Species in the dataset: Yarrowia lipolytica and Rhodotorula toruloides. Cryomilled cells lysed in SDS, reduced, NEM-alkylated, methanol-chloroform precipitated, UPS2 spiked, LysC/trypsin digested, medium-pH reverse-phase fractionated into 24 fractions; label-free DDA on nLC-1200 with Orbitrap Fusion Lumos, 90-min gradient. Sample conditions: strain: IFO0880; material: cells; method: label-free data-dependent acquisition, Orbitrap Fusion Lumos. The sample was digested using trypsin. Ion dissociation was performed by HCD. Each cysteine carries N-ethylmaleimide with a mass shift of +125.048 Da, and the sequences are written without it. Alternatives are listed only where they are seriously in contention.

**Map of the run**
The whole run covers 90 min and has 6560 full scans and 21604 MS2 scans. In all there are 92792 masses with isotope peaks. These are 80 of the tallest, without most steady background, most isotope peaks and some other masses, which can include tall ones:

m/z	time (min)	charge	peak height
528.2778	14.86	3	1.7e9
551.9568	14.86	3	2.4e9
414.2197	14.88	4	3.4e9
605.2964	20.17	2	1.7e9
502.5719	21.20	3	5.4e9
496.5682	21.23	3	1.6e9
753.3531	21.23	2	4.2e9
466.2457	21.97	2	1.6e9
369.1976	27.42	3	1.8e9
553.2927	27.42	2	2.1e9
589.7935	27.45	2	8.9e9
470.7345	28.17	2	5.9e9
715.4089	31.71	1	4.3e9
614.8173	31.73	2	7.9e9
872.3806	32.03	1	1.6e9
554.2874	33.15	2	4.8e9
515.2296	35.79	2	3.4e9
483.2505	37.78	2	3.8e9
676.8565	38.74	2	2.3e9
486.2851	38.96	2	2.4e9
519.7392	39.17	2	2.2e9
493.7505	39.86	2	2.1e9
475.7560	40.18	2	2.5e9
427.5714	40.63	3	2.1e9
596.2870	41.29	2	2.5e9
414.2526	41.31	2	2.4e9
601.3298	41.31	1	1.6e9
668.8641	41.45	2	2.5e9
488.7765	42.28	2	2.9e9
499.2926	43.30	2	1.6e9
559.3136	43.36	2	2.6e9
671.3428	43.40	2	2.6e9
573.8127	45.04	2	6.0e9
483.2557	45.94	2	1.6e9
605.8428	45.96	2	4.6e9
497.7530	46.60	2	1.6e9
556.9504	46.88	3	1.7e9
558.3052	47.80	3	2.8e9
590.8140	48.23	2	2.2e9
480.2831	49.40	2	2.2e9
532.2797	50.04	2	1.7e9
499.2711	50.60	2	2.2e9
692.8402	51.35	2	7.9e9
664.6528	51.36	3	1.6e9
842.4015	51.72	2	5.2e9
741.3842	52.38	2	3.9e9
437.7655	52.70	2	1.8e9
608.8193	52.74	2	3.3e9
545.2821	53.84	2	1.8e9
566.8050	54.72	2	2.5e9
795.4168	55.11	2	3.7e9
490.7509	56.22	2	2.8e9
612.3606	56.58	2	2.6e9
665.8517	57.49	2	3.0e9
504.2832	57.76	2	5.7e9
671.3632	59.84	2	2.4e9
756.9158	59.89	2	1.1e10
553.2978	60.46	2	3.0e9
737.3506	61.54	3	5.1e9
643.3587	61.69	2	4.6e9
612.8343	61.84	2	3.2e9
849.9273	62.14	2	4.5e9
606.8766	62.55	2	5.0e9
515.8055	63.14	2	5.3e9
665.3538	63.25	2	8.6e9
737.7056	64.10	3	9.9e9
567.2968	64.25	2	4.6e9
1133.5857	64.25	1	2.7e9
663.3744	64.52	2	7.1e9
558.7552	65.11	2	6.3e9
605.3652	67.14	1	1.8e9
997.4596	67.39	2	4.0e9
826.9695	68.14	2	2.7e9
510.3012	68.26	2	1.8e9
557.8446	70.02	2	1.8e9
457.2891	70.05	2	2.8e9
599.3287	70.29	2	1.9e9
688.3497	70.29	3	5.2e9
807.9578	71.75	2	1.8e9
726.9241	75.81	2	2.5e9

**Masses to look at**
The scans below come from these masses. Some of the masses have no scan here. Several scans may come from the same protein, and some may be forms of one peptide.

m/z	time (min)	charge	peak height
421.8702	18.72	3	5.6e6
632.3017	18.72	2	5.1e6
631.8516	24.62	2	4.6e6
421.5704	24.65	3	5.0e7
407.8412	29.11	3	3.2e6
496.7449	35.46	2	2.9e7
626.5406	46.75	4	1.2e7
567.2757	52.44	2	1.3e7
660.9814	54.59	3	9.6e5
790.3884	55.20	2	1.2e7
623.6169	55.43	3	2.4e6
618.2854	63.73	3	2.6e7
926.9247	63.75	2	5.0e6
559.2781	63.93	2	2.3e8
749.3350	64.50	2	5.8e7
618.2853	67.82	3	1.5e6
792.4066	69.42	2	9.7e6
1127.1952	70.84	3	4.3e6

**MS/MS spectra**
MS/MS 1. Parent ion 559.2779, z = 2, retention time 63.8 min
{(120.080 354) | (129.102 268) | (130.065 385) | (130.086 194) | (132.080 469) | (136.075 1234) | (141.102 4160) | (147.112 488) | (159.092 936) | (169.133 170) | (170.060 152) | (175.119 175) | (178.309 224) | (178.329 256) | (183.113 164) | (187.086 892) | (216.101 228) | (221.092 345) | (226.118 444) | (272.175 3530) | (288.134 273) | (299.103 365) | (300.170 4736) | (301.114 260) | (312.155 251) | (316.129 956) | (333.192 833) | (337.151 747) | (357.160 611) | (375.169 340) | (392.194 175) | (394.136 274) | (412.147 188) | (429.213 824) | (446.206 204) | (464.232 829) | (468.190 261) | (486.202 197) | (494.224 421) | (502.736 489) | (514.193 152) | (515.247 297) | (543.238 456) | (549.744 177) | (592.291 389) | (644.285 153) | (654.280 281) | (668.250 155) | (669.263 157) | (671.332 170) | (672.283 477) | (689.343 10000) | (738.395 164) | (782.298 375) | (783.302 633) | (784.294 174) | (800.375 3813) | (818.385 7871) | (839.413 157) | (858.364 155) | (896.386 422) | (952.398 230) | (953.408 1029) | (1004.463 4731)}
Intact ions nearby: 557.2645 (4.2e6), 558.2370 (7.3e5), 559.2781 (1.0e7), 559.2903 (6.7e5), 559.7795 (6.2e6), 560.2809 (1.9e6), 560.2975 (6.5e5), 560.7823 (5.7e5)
Annotated peaks:
y1+ +K	147.11
y2+ +W	333.19
y3+ +M	464.23
y4+ +Q	592.29
y5+ +P	689.34
y6+ +E	818.39
y7+ +W	1004.46
y7++	502.74
b2+ +IW	300.17
b3+ +E	429.21
y1-H2O+	129.10
y1-NH3+	130.09
y4-NH3++	288.13
y6-H2O+	800.38
y7-NH3++	494.22
a2+	272.18
PQ internal	226.12
WE internal	316.13
PQM internal	357.16
EPQM internal	486.20
PQMW internal	543.24
imm. W	159.09
Shortlist:
1) IWEPQMWK, 0.99
Source protein: assimilatory sulfite reductase (NADPH) (FGENESH: predicted gene_1.333, A0A0K3C730)

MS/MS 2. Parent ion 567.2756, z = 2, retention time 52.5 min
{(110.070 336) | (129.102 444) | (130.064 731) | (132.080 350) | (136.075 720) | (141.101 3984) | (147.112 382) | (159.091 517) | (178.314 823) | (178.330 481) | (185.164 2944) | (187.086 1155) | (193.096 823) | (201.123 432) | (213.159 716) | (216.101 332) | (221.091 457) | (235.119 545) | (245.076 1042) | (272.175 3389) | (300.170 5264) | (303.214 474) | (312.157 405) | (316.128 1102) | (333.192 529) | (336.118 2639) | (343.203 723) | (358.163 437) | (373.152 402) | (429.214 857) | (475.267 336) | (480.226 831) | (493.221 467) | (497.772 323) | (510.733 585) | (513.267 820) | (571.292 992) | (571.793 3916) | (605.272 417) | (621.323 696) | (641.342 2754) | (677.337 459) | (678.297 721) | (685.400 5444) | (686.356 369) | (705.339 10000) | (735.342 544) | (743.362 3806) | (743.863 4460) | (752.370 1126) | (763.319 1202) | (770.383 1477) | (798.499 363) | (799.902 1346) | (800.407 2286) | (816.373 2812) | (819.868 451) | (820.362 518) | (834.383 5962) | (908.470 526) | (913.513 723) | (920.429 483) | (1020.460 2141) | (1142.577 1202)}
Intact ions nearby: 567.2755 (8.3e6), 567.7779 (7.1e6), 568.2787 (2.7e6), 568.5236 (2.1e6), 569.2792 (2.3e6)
Against scan 1, this peptide measures about 16.00 Da heavier. Recurring here: scan 1's b2+, b3+, y1+ and y2+. Shifted by that mass, divided by the ion's charge: that scan's y3+ to 480.23, y5+ to 705.34, y6+ to 834.38, y7+ to 1020.46, y7++ to 510.73.
Annotated peaks:
y1+ +K	147.11
y2+ +W	333.19
y3+ +M[Oxidation]	480.23
y5+ +PQ	705.34
y6+ +E	834.38
y7+ +W	1020.46
y7++	510.73
b2+ +IW	300.17
b3+ +E	429.21
y1-H2O+	129.10
y5-CH4SO+	641.34
y6-CH4SO+	770.38
y6-H2O+	816.37
a2+	272.18
PQM[Oxidation] internal	373.15
imm. W	159.09
Shortlist:
1) IWEPQM[Oxidation]WK, 0.99
Source protein: assimilatory sulfite reductase (NADPH) (FGENESH: predicted gene_1.333, A0A0K3C730)

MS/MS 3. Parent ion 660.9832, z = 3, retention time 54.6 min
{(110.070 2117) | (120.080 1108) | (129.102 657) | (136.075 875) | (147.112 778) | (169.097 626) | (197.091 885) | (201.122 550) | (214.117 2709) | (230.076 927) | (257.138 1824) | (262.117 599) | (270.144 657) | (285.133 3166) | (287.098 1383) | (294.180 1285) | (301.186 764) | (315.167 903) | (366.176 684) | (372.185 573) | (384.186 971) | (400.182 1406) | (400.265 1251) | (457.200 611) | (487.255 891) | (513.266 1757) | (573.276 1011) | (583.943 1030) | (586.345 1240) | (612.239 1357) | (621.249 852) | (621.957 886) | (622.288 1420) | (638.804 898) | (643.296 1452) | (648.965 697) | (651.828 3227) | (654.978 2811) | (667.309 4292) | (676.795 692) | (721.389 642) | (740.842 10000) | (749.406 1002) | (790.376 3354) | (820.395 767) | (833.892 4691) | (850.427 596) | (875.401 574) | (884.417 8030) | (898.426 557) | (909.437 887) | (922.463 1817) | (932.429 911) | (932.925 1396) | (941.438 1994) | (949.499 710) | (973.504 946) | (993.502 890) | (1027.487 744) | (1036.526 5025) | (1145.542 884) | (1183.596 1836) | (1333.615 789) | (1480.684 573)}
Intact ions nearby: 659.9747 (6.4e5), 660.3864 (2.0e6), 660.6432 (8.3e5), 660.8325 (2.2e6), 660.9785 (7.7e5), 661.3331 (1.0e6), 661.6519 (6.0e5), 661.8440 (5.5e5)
Annotated peaks:
y1+ +K	147.11
y3+ +PR	400.27
y4+ +W	586.35
y5+ +Y	749.41
y7+ +SH	973.50
y7++	487.26
y9+ +GD	1145.54
y9++	573.28
y10++ +M	638.80
y11+ +G	1333.62
y11++	667.31
y12+ +F	1480.68
y12++	740.84
y13++ +V	790.38
y14++ +S	833.89
y15++ +T	884.42
y16++ +N	941.44
b2+ +VN	214.12
b3+ +T	315.17
y1-H2O+	129.10
y16-H2O++	932.43
y16-NH3++	932.93
b2-NH3+	197.09
b4-H2O+	384.19
b9-H2O+	875.40
parent-H2O+++	654.98
imm. H	110.07
imm. F	120.08
imm. Y	136.08
Shortlist:
1) VNTSVFGMGDSHYWPRK, 0.99
Source protein: assimilatory sulfite reductase (NADPH) (FGENESH: predicted gene_1.333, A0A0K3C730)

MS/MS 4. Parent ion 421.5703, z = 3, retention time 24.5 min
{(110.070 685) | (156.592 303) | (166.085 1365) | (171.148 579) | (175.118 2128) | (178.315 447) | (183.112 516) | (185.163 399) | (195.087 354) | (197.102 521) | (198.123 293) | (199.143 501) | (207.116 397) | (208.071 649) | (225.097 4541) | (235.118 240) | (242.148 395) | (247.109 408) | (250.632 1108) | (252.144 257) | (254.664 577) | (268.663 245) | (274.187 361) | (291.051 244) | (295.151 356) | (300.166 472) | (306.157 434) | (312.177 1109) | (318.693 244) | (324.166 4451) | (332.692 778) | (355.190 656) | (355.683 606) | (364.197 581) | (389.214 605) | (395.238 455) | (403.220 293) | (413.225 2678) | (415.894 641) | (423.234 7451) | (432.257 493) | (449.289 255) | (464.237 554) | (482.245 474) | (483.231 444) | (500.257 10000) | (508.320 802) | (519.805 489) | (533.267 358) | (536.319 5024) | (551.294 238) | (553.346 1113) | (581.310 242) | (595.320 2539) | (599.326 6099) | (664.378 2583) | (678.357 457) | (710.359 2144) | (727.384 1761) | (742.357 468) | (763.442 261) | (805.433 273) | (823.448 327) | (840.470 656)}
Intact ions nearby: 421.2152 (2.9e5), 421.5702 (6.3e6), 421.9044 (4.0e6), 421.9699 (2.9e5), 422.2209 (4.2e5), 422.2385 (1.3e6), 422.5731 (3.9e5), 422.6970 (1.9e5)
Annotated peaks:
y1+ +R	175.12
y2+ +H	312.18
y2++	156.59
y3+ +T	413.23
y3++	207.12
y4+ +S	500.26
y4++	250.63
y5+ +V	599.33
y5++	300.17
y6+ +Q	727.38
y6++	364.20
y7+ +I	840.47
y9++ +VV	519.81
b2+ +SH	225.10
b3+ +V	324.17
b4+ +V	423.23
b5+ +I	536.32
b5++	268.66
b6+ +Q	664.38
b6++	332.69
b7+ +V	763.44
y2-NH3+	295.15
y4-H2O+	482.25
y4-NH3+	483.23
y5-H2O+	581.31
y6-NH3+	710.36
y6-H2O++	355.19
y6-NH3++	355.68
y7-NH3+	823.45
b3-H2O+	306.16
a2+	197.10
a4+	395.24
a5+	508.32
parent-NH3+++	415.89
VV-CO internal	171.15
VV internal	199.14
IQ internal	242.15
HVVI internal	449.29
imm. H	110.07
Shortlist:
1) SHVVIQVSTHR, 0.99
Source protein: assimilatory sulfite reductase (NADPH) (FGENESH: predicted gene_1.333, A0A0K3C730)

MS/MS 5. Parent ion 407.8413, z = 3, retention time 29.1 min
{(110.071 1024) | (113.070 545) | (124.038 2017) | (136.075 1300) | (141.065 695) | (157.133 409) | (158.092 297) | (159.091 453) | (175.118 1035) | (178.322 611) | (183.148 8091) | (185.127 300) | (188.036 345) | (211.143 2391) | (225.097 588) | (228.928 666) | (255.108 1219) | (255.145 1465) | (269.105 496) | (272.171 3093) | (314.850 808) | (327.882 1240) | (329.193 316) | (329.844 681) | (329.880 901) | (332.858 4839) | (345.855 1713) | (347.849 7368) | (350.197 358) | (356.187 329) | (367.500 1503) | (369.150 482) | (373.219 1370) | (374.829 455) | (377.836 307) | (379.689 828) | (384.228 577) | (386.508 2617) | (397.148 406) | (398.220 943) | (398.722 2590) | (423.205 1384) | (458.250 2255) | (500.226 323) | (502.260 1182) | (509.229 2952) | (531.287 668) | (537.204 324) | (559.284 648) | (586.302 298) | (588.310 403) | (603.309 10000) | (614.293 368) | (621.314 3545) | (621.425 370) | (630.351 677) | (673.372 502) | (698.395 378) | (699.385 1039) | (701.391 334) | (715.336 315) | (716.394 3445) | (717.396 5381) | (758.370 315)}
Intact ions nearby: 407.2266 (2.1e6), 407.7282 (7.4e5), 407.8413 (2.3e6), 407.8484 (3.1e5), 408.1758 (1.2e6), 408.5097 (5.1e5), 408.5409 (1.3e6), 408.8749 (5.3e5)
Annotated peaks:
y1+ +R	175.12
y2+ +P	272.17
y3+ +W	458.25
y4+ +Y	621.31
y5+ +H	758.37
y5++	379.69
y6++ +S	423.21
y8++ +GD	509.23
y1-NH3+	158.09
y2-NH3+	255.15
y8-H2O++	500.23
b2-CH4SO+	141.07
b6-CH4SO+	537.20
parent-CH4SO+++	386.51
GDSH internal	397.15
imm. H	110.07
imm. Y	136.08
imm. W	159.09
Shortlist:
1) GM[Oxidation]GDSHYWPR, 0.99
Source protein: assimilatory sulfite reductase (NADPH) (FGENESH: predicted gene_1.333, A0A0K3C730)

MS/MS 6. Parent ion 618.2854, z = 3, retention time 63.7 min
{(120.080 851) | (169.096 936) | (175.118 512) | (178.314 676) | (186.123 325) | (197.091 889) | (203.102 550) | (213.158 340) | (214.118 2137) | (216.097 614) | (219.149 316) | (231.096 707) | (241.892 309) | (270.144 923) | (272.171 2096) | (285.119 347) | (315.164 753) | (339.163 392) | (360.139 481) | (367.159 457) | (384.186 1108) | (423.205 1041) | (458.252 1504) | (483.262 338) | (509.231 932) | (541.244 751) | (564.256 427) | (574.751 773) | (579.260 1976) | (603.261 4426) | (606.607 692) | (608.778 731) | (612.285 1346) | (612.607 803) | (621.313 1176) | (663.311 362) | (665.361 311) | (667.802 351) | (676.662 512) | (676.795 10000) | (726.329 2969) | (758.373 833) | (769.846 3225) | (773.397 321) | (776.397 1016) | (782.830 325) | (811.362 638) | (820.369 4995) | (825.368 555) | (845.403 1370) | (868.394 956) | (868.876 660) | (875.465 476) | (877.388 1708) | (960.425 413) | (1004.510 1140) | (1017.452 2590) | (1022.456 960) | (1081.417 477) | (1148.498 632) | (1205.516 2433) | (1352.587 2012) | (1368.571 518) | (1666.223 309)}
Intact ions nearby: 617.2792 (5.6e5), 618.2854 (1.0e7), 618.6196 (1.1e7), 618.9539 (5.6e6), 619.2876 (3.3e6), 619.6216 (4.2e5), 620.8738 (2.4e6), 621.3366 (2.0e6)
Relative to scan 3, this peptide measures about 128.09 Da lighter. Recurring here: that scan's b2+ and b3+. Shifted by that mass, divided by the ion's charge: that scan's y3+ to 272.17 (y2+ here), y4+ to 458.25 (y3+ here), y5+ to 621.31 (y4+ here), y7+ to 845.40 (y6+ here), y7++ to 423.21 (y6++ here).
Annotated peaks:
y1+ +R	175.12
y2+ +P	272.17
y3+ +W	458.25
y4+ +Y	621.31
y5+ +H	758.37
y6+ +S	845.40
y6++	423.21
y7+ +D	960.43
y8+ +G	1017.45
y8++	509.23
y9+ +M	1148.50
y9++	574.75
y10+ +G	1205.52
y10++	603.26
y11+ +F	1352.59
y11++	676.80
y12++ +V	726.33
y13++ +S	769.85
y14++ +T	820.37
y15++ +N	877.39
b2+ +VN	214.12
b3+ +T	315.16
y14-H2O++	811.36
y15-H2O++	868.39
y15-NH3++	868.88
b2-NH3+	197.09
b4-H2O+	384.19
b5-H2O+	483.26
b14-NH3++	782.83
a2+	186.12
parent-H2O+++	612.29
parent-NH3+++	612.61
NT internal	216.10
imm. F	120.08
Shortlist:
1) VNTSVFGMGDSHYWPR, 0.99
Source protein: assimilatory sulfite reductase (NADPH) (FGENESH: predicted gene_1.333, A0A0K3C730)

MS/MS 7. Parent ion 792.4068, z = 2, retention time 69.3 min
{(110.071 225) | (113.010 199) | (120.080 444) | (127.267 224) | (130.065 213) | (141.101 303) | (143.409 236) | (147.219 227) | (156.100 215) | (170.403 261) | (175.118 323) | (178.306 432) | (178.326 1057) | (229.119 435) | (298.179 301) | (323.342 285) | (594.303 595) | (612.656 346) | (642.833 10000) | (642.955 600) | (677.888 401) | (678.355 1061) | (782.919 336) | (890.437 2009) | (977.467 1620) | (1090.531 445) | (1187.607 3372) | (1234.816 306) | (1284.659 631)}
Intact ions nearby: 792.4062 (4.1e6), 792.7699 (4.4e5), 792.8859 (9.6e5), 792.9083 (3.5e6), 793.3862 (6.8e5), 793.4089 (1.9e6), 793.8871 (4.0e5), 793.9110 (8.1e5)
Annotated peaks:
y1+ +R	175.12
y5+	678.36
y7+ +PD	890.44
y8+ +S	977.47
y10+ +PL	1187.61
y10++	594.30
y11+ +P	1284.66
y11++	642.83
b2+ +LD	229.12
imm. F	120.08
Shortlist:
1) LDAPPLSPDQFEVR, 0.98
Source protein: C-3 sterol dehydrogenase (FGENESH: predicted gene_4.198, A0A0K3CH90)

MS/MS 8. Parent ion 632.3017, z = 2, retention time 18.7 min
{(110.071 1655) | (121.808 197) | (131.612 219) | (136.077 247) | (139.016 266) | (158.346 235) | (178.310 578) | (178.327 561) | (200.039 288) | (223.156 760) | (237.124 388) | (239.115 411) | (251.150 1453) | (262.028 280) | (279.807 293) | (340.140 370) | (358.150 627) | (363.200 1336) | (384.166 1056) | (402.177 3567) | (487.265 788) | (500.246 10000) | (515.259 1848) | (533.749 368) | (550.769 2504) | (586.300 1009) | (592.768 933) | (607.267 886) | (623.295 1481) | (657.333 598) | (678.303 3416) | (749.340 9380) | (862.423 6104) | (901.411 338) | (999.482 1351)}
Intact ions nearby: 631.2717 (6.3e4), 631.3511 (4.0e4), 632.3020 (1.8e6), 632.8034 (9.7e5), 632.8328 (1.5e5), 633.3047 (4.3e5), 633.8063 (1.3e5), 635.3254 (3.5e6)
Annotated peaks:
y3+ +TSR	363.20
y5+ +ED	607.27
y6+ +A	678.30
y7+ +A	749.34
y8+ +L	862.42
y9+ +H	999.48
y9++	500.25
y10++ +T	550.77
b3+ +YTH	402.18
b4+ +L	515.26
b5+ +A	586.30
b6+ +A	657.33
b8+ +ED	901.41
b3-H2O+	384.17
a2+	237.12
a4+	487.27
parent-H2O++	623.30
HL-CO internal	223.16
TH internal	239.12
HL internal	251.15
imm. H	110.07
imm. Y	136.08
Shortlist:
1) YTHLAAEDTSR, 0.99
Source protein: BY PROTMAP: gi|472585162|gb|EMS22728.1| microfibrillar-associated protein 1 [Rhodosporidium toruloides NP11] gi|647400072|emb|CDR45177.1| RHTO0S10e06150g1_1 [Rhodosporidium toruloides] (FGENESH: predicted gene_6.148, A0A0K3CFS8)

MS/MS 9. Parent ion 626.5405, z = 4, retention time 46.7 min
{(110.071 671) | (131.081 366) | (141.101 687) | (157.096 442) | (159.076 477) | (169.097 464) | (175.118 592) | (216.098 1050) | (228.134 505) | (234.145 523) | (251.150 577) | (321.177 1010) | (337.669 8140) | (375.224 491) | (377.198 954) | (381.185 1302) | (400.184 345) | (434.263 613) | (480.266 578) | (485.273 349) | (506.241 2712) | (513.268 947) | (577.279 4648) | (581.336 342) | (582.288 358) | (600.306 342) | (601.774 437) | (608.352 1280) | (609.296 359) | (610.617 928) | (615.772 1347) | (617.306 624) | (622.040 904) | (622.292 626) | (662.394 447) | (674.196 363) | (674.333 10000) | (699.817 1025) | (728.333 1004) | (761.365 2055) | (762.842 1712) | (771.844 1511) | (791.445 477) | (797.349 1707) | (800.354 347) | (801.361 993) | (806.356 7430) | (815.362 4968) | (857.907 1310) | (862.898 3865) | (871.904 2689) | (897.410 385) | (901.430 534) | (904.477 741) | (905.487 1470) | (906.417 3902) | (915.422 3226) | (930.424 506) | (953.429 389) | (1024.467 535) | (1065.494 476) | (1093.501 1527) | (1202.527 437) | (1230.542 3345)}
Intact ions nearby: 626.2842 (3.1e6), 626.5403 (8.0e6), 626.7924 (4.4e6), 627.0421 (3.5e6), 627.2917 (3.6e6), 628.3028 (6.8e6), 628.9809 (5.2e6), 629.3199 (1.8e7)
Annotated peaks:
y1+ +R	175.12
y3+ +MA	377.20
y4+ +E	506.24
y5+ +A	577.28
y6+ +P	674.33
y6++	337.67
y7+ +S	761.37
y7++	381.19
b8+	930.42
b10+ +YH	1230.54
b10++	615.77
b12++ +PA	699.82
b13++ +G	728.33
b14++ +S	771.84
b15++ +S	815.36
b16++ +L	871.90
b17++ +S	915.42
b17+++	610.62
b14-H2O++	762.84
b15-H2O++	806.36
b16-H2O++	862.90
b17-H2O++	906.42
parent-H2O++++	622.04
parent-NH3++++	622.29
AS-CO internal	131.08
PA-CO internal	141.10
AS internal	159.08
PA internal	169.10
SQ internal	216.10
PAGSS internal	400.18
PAGSSL internal	513.27
imm. H	110.07
Shortlist:
1) GDREWASQYHPAGSSLSPAEMAR, 0.99
Source protein: Peroxisomal targeting signal receptor (FGENESH: predicted gene_11.243, A0A0K3CRU3)

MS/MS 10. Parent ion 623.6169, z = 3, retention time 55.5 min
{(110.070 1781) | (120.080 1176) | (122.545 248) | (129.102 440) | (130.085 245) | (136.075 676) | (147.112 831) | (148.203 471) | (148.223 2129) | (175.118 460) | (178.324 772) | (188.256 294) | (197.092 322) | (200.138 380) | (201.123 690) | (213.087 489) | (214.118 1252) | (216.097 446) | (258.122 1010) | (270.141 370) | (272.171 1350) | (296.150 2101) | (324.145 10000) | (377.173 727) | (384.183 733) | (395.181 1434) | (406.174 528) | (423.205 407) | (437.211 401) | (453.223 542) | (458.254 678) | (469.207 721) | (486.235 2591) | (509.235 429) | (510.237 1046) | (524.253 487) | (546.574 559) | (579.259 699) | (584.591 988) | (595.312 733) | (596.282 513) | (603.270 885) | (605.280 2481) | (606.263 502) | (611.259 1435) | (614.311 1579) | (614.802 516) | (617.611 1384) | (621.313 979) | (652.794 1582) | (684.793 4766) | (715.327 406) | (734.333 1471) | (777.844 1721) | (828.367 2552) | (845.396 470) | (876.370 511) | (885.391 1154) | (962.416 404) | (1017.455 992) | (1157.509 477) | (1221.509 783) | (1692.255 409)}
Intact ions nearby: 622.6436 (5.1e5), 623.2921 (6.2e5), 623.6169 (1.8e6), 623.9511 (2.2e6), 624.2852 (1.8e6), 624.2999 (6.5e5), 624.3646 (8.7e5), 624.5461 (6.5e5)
Relative to scan 6, the neutral mass is about 15.99 Da heavier. Shared peaks include that scan's y1+, y2+, y3+, y4+, y6+, y6++, y8+ and y8++. Moved by the same mass, divided by the ion's charge: that scan's y10+ to 1221.51, y10++ to 611.26, y11++ to 684.79, y12++ to 734.33, y13++ to 777.84.
Annotated peaks:
y1+ +R	175.12
y2+ +P	272.17
y3+ +W	458.25
y4+ +Y	621.31
y6+ +SH	845.40
y6++	423.21
y8+ +GD	1017.46
y8++	509.24
y10+ +GM[Oxidation]	1221.51
y10++	611.26
y11++ +F	684.79
y12++ +V	734.33
y13++ +S	777.84
y14++ +T	828.37
y15++ +N	885.39
b2+ +VN	214.12
y10-CH4SO+	1157.51
y10-CH4SO++	579.26
y11-CH4SO++	652.79
y15-H2O++	876.37
b2-NH3+	197.09
b4-H2O+	384.18
parent-H2O+++	617.61
imm. H	110.07
imm. F	120.08
imm. Y	136.08
Shortlist:
1) VNTSVFGM[Oxidation]GDSHYWPR, 0.99
Source protein: assimilatory sulfite reductase (NADPH) (FGENESH: predicted gene_1.333, A0A0K3C730)

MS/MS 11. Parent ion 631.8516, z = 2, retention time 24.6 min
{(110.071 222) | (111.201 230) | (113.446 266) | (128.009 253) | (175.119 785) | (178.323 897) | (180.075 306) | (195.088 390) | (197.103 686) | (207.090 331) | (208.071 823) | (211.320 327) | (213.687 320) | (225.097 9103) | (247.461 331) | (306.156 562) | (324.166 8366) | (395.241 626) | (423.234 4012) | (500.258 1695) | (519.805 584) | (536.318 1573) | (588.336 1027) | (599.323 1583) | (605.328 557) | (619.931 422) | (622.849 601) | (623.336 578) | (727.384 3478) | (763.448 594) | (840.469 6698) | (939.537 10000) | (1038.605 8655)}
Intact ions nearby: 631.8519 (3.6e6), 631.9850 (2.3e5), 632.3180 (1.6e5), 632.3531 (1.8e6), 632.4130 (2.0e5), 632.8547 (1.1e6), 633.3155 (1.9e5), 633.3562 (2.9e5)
The same neutral mass as scan 4, at another charge and at about the same time. Recurring here: scan 4's b5+, b7+, y1+, y4+, y5+, y6+, y7+ and y9++.
Annotated peaks:
y1+ +R	175.12
y4+ +STH	500.26
y5+ +V	599.32
y6+ +Q	727.38
y7+ +I	840.47
y8+ +V	939.54
y9+ +V	1038.61
y9++	519.81
y10++ +H	588.34
b2+ +SH	225.10
b3+ +V	324.17
b4+ +V	423.23
b5+ +I	536.32
b7+ +QV	763.45
b2-H2O+	207.09
b3-H2O+	306.16
a2+	197.10
a4+	395.24
parent-H2O++	622.85
parent-NH3++	623.34
imm. H	110.07
Shortlist:
1) SHVVIQVSTHR, 0.99
Source protein: assimilatory sulfite reductase (NADPH) (FGENESH: predicted gene_1.333, A0A0K3C730)

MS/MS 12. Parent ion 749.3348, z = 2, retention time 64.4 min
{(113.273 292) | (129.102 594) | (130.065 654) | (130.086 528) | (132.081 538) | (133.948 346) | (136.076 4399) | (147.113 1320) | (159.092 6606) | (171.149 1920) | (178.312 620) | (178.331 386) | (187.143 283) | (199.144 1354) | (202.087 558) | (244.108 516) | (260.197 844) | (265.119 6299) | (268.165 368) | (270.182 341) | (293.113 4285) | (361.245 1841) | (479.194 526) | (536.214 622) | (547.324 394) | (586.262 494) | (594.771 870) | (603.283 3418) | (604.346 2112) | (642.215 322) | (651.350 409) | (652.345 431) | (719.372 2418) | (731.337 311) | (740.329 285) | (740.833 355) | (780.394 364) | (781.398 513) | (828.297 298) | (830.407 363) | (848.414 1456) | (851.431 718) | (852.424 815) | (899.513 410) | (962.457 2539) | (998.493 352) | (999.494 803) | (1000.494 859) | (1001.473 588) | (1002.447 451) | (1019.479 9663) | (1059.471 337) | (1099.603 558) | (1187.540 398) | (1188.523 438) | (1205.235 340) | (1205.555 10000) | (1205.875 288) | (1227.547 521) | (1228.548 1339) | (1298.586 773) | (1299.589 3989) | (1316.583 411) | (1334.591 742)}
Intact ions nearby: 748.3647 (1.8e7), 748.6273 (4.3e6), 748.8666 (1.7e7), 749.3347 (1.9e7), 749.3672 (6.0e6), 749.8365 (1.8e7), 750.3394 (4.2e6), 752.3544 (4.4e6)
Annotated peaks:
y1+ +K	147.11
y2+ +L	260.20
y3+ +T	361.25
y4+ +W	547.32
y5+ +G	604.35
y6+ +D	719.37
y7+ +E	848.41
y8+ +N	962.46
y9+ +G	1019.48
y10+ +W	1205.56
y10++	603.28
y11+ +E	1334.59
b2+ +YE	293.11
b3+ +W	479.19
b4+ +G	536.21
y1-H2O+	129.10
y1-NH3+	130.09
y7-H2O+	830.41
y9-H2O+	1001.47
y9-NH3+	1002.45
y10-H2O+	1187.54
y10-NH3+	1188.52
y10-NH3++	594.77
y11-H2O+	1316.58
a2+	265.12
parent-H2O++	740.33
WG internal	244.11
imm. Y	136.08
imm. W	159.09
parent-H2O++ M+1	740.83
Shortlist:
1) YEWGNEDGWTLK, 0.99
Source protein: Bulb-type lectin domain-containing protein (AAT19DRAFT_11995, A0A2T0AF01)
Probable co-eluting peptide: VVACFAETGQFAK (2+, m/z 748.36): b2+ 199.14, b3+ 270.18, y6+ 651.35, y7+ 780.39, y8+ 851.43, y9+ 998.49

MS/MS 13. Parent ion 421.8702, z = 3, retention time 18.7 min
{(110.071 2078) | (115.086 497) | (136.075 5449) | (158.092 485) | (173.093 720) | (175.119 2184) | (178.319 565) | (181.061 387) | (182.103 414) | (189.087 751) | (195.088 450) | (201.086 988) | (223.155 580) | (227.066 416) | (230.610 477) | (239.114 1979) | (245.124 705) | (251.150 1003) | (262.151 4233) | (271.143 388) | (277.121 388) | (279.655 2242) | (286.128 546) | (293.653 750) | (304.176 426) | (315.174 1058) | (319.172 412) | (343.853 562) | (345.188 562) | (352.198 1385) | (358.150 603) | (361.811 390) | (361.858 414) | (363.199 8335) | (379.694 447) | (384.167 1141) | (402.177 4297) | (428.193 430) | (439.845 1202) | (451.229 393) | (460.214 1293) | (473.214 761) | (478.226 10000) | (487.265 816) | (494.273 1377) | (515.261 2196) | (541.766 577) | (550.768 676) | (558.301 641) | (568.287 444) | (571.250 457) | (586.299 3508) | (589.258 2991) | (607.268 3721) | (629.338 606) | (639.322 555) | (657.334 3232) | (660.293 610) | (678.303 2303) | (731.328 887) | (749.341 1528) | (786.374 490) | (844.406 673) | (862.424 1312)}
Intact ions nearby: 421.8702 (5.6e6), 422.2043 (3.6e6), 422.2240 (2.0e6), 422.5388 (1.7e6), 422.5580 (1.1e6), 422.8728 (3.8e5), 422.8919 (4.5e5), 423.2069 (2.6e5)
The same neutral mass as scan 8, at another charge and at about the same time. The peaks in common include scan 8's b5+, b6+, y3+, y5+, y6+, y7+, y8+ and y10++.
Annotated peaks:
y1+ +R	175.12
y2+ +S	262.15
y3+ +T	363.20
y3++	182.10
y4+ +D	478.23
y5+ +E	607.27
y6+ +A	678.30
y7+ +A	749.34
y8+ +L	862.42
y10++ +TH	550.77
b3+ +YTH	402.18
b4+ +L	515.26
b5+ +A	586.30
b5++	293.65
b6+ +A	657.33
b7+ +E	786.37
y1-NH3+	158.09
y2-NH3+	245.12
y3-H2O+	345.19
y4-H2O+	460.21
y4-H2O++	230.61
y5-H2O+	589.26
y6-H2O+	660.29
y7-H2O+	731.33
y10-H2O++	541.77
b3-H2O+	384.17
b5-H2O+	568.29
b6-H2O+	639.32
a4+	487.27
a5+	558.30
a6+	629.34
AE-CO internal	173.09
TS internal	189.09
AE internal	201.09
HL-CO internal	223.16
TH internal	239.11
HL internal	251.15
THL internal	352.20
imm. H	110.07
imm. Y	136.08
Shortlist:
1) YTHLAAEDTSR, 0.99
Source protein: BY PROTMAP: gi|472585162|gb|EMS22728.1| microfibrillar-associated protein 1 [Rhodosporidium toruloides NP11] gi|647400072|emb|CDR45177.1| RHTO0S10e06150g1_1 [Rhodosporidium toruloides] (FGENESH: predicted gene_6.148, A0A0K3CFS8)

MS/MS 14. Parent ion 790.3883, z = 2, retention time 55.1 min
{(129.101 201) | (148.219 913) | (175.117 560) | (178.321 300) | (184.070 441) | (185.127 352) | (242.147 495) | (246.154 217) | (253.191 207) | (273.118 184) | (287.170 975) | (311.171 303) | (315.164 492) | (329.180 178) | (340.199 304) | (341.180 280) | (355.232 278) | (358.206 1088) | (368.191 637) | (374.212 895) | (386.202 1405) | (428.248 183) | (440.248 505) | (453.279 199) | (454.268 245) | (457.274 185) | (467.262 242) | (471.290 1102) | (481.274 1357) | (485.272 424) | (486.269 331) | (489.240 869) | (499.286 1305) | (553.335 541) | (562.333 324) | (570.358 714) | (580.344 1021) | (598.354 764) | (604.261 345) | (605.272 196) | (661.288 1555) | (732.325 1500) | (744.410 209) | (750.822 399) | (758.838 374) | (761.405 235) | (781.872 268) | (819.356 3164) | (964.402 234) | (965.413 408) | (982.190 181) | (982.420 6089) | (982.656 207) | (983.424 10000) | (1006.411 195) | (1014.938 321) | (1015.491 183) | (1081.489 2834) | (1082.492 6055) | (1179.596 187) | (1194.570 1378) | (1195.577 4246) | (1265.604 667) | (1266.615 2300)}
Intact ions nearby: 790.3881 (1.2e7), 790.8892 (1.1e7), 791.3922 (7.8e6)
Annotated peaks:
y1+ +R	175.12
y2+ +A	246.15
y3+ +Q	374.21
y4+ +D	489.24
y5+ +D	604.26
y6+ +G	661.29
y7+ +A	732.33
y8+ +S	819.36
y9+ +Y	982.42
y10+ +V	1081.49
y11+ +L	1194.57
y12+ +A	1265.60
b4+	315.16
b5+ +A	386.20
b6+ +L	499.29
b7+ +V	598.35
y9-H2O+	964.40
b3-H2O+	184.07
b5-H2O+	368.19
b6-H2O+	481.27
b7-H2O+	580.34
a4+	287.17
a5+	358.21
a6+	471.29
a7+	570.36
parent-NH3++	781.87
LA internal	185.13
GLA internal	242.15
SGLA internal	329.18
GLAL internal	355.23
Shortlist:
1) GSGLALVYSAGDDQAR, 0.99
Source protein: assimilatory sulfite reductase (NADPH) (FGENESH: predicted gene_1.333, A0A0K3C730)

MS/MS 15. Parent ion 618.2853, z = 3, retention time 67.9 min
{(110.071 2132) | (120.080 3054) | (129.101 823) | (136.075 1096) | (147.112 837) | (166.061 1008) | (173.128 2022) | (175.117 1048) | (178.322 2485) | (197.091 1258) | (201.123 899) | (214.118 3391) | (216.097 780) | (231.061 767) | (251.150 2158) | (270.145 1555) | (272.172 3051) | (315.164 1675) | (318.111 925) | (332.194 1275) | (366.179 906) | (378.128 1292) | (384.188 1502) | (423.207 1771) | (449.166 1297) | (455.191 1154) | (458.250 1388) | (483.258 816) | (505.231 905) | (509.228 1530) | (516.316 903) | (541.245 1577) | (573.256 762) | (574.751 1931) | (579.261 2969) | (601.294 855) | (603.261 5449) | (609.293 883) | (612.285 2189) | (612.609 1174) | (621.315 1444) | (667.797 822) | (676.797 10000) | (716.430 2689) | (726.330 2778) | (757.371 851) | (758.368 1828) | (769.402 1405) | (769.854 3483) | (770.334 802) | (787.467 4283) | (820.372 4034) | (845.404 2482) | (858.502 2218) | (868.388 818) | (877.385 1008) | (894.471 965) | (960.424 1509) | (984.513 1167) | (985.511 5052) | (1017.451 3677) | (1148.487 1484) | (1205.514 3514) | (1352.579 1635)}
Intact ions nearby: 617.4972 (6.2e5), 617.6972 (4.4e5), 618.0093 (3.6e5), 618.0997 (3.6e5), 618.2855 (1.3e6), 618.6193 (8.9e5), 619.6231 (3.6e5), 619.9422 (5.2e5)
Same precursor as scan 6, but 4 min later. The peaks in common include scan 6's y10+, y10++, y11+, y11++, y12++, y13++, y14++ and y15++.
Annotated peaks:
y1+ +R	175.12
y2+ +P	272.17
y3+ +W	458.25
y4+ +Y	621.32
y5+ +H	758.37
y6+ +S	845.40
y6++	423.21
y7+ +D	960.42
y8+ +G	1017.45
y8++	509.23
y9+ +M	1148.49
y9++	574.75
y10+ +G	1205.51
y10++	603.26
y11+ +F	1352.58
y11++	676.80
y12++ +V	726.33
y13++ +S	769.85
y14++ +T	820.37
y15++ +N	877.39
b2+ +VN	214.12
b3+ +T	315.16
y11-H2O++	667.80
y15-H2O++	868.39
b2-NH3+	197.09
b4-H2O+	384.19
b5-H2O+	483.26
parent-H2O+++	612.29
parent-NH3+++	612.61
NT internal	216.10
imm. H	110.07
imm. F	120.08
imm. Y	136.08
Shortlist:
1) VNTSVFGMGDSHYWPR, 0.99
Source protein: assimilatory sulfite reductase (NADPH) (FGENESH: predicted gene_1.333, A0A0K3C730)

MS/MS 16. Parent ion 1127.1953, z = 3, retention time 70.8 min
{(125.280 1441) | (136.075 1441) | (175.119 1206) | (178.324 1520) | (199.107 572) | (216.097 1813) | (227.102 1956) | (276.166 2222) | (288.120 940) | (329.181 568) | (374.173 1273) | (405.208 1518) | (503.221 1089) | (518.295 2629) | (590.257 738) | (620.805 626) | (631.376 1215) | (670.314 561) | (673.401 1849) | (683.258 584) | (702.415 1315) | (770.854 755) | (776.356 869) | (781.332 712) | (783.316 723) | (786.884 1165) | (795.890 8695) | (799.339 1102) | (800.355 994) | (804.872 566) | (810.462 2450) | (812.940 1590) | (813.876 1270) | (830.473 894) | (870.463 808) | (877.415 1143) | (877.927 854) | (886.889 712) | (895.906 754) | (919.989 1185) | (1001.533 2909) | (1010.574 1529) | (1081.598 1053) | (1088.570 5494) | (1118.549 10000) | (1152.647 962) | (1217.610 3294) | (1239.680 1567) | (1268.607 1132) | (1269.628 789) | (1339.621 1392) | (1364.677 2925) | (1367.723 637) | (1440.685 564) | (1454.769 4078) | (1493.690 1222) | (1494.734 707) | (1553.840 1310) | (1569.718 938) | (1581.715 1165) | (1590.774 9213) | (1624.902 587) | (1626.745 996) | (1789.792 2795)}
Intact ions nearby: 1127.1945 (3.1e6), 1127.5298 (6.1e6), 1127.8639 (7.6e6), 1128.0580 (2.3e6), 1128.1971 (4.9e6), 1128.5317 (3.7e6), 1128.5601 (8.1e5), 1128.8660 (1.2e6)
Annotated peaks:
y1+ +R	175.12
y2+ +T	276.17
y3+ +E	405.21
y4+ +L	518.30
y5+ +I	631.38
y6+ +A	702.42
y7+ +Q	830.47
y9+ +GN	1001.53
y10+ +S	1088.57
y11+ +E	1217.61
y12+ +F	1364.68
y14+ +PE	1590.77
y14++	795.89
y15++ +Y	877.42
b2+ +SQ	216.10
b3+ +I	329.18
b7+	799.34
b13+	1339.62
b13++	670.31
b14+ +T	1440.69
b15+ +E	1569.72
b16+ +G	1626.75
b16++	813.88
b17+ +Y	1789.79
y14-H2O++	786.88
b7-H2O+	781.33
b15-H2O++	776.36
b16-H2O++	804.87
b17-NH3++	886.89
PE-CO internal	199.11
PE internal	227.10
TEG internal	288.12
PEF internal	374.17
imm. Y	136.08
Shortlist:
1) SQIDMSHPGTTLATEGYPEFESGNQAILETR, 0.99
Source protein: Bulb-type lectin domain-containing protein (AAT19DRAFT_11995, A0A2T0AF01)

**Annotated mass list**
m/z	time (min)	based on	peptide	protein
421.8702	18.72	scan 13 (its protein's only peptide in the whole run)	YTHLAAEDTSR	BY PROTMAP: gi|472585162|gb|EMS22728.1| microfibrillar-associated protein 1 [Rhodosporidium toruloides NP11] gi|647400072|emb|CDR45177.1| RHTO0S10e06150g1_1 [Rhodosporidium toruloides] (A0A0K3CFS8) (rests on one peptide)
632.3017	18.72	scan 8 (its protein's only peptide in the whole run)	YTHLAAEDTSR	BY PROTMAP: gi|472585162|gb|EMS22728.1| microfibrillar-associated protein 1 [Rhodosporidium toruloides NP11] gi|647400072|emb|CDR45177.1| RHTO0S10e06150g1_1 [Rhodosporidium toruloides] (A0A0K3CFS8) (rests on one peptide)
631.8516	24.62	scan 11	SHVVIQVSTHR	assimilatory sulfite reductase (NADPH) (A0A0K3C730)
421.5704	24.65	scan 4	SHVVIQVSTHR	assimilatory sulfite reductase (NADPH) (A0A0K3C730)
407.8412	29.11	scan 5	GM[Oxidation]GDSHYWPR	assimilatory sulfite reductase (NADPH) (A0A0K3C730)
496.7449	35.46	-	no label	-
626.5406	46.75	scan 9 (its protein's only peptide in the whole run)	GDREWASQYHPAGSSLSPAEMAR	Peroxisomal targeting signal receptor (A0A0K3CRU3) (rests on one peptide)
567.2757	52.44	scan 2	IWEPQM[Oxidation]WK	assimilatory sulfite reductase (NADPH) (A0A0K3C730)
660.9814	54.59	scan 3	VNTSVFGMGDSHYWPRK	assimilatory sulfite reductase (NADPH) (A0A0K3C730)
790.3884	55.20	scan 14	GSGLALVYSAGDDQAR	assimilatory sulfite reductase (NADPH) (A0A0K3C730)
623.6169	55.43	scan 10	VNTSVFGM[Oxidation]GDSHYWPR	assimilatory sulfite reductase (NADPH) (A0A0K3C730)
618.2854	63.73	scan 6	VNTSVFGMGDSHYWPR	assimilatory sulfite reductase (NADPH) (A0A0K3C730)
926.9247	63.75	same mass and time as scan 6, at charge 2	VNTSVFGMGDSHYWPR	assimilatory sulfite reductase (NADPH) (A0A0K3C730)
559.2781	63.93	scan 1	IWEPQMWK	assimilatory sulfite reductase (NADPH) (A0A0K3C730)
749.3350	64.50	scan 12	YEWGNEDGWTLK	Bulb-type lectin domain-containing protein (A0A2T0AF01)
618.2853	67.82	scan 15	VNTSVFGMGDSHYWPR	assimilatory sulfite reductase (NADPH) (A0A0K3C730)
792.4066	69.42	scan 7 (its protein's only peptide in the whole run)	LDAPPLSPDQFEVR	C-3 sterol dehydrogenase (A0A0K3CH90) (rests on one peptide)
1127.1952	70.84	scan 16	SQIDMSHPGTTLATEGYPEFESGNQAILETR	Bulb-type lectin domain-containing protein (A0A2T0AF01)

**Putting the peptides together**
- Scans 1, 2, 3, 4, 5, 6, 10, 11, 14 and 15: 6 peptides of assimilatory sulfite reductase (NADPH) (FGENESH: predicted gene_1.333, A0A0K3C730). These scans cover residues 261-271, 283-298, 926-942 and 987-994 of its 1573 residues.
- Scans 12 and 16: 2 peptides of Bulb-type lectin domain-containing protein (AAT19DRAFT_11995, A0A2T0AF01). These scans cover residues 58-88 and 558-569 of its 770 residues.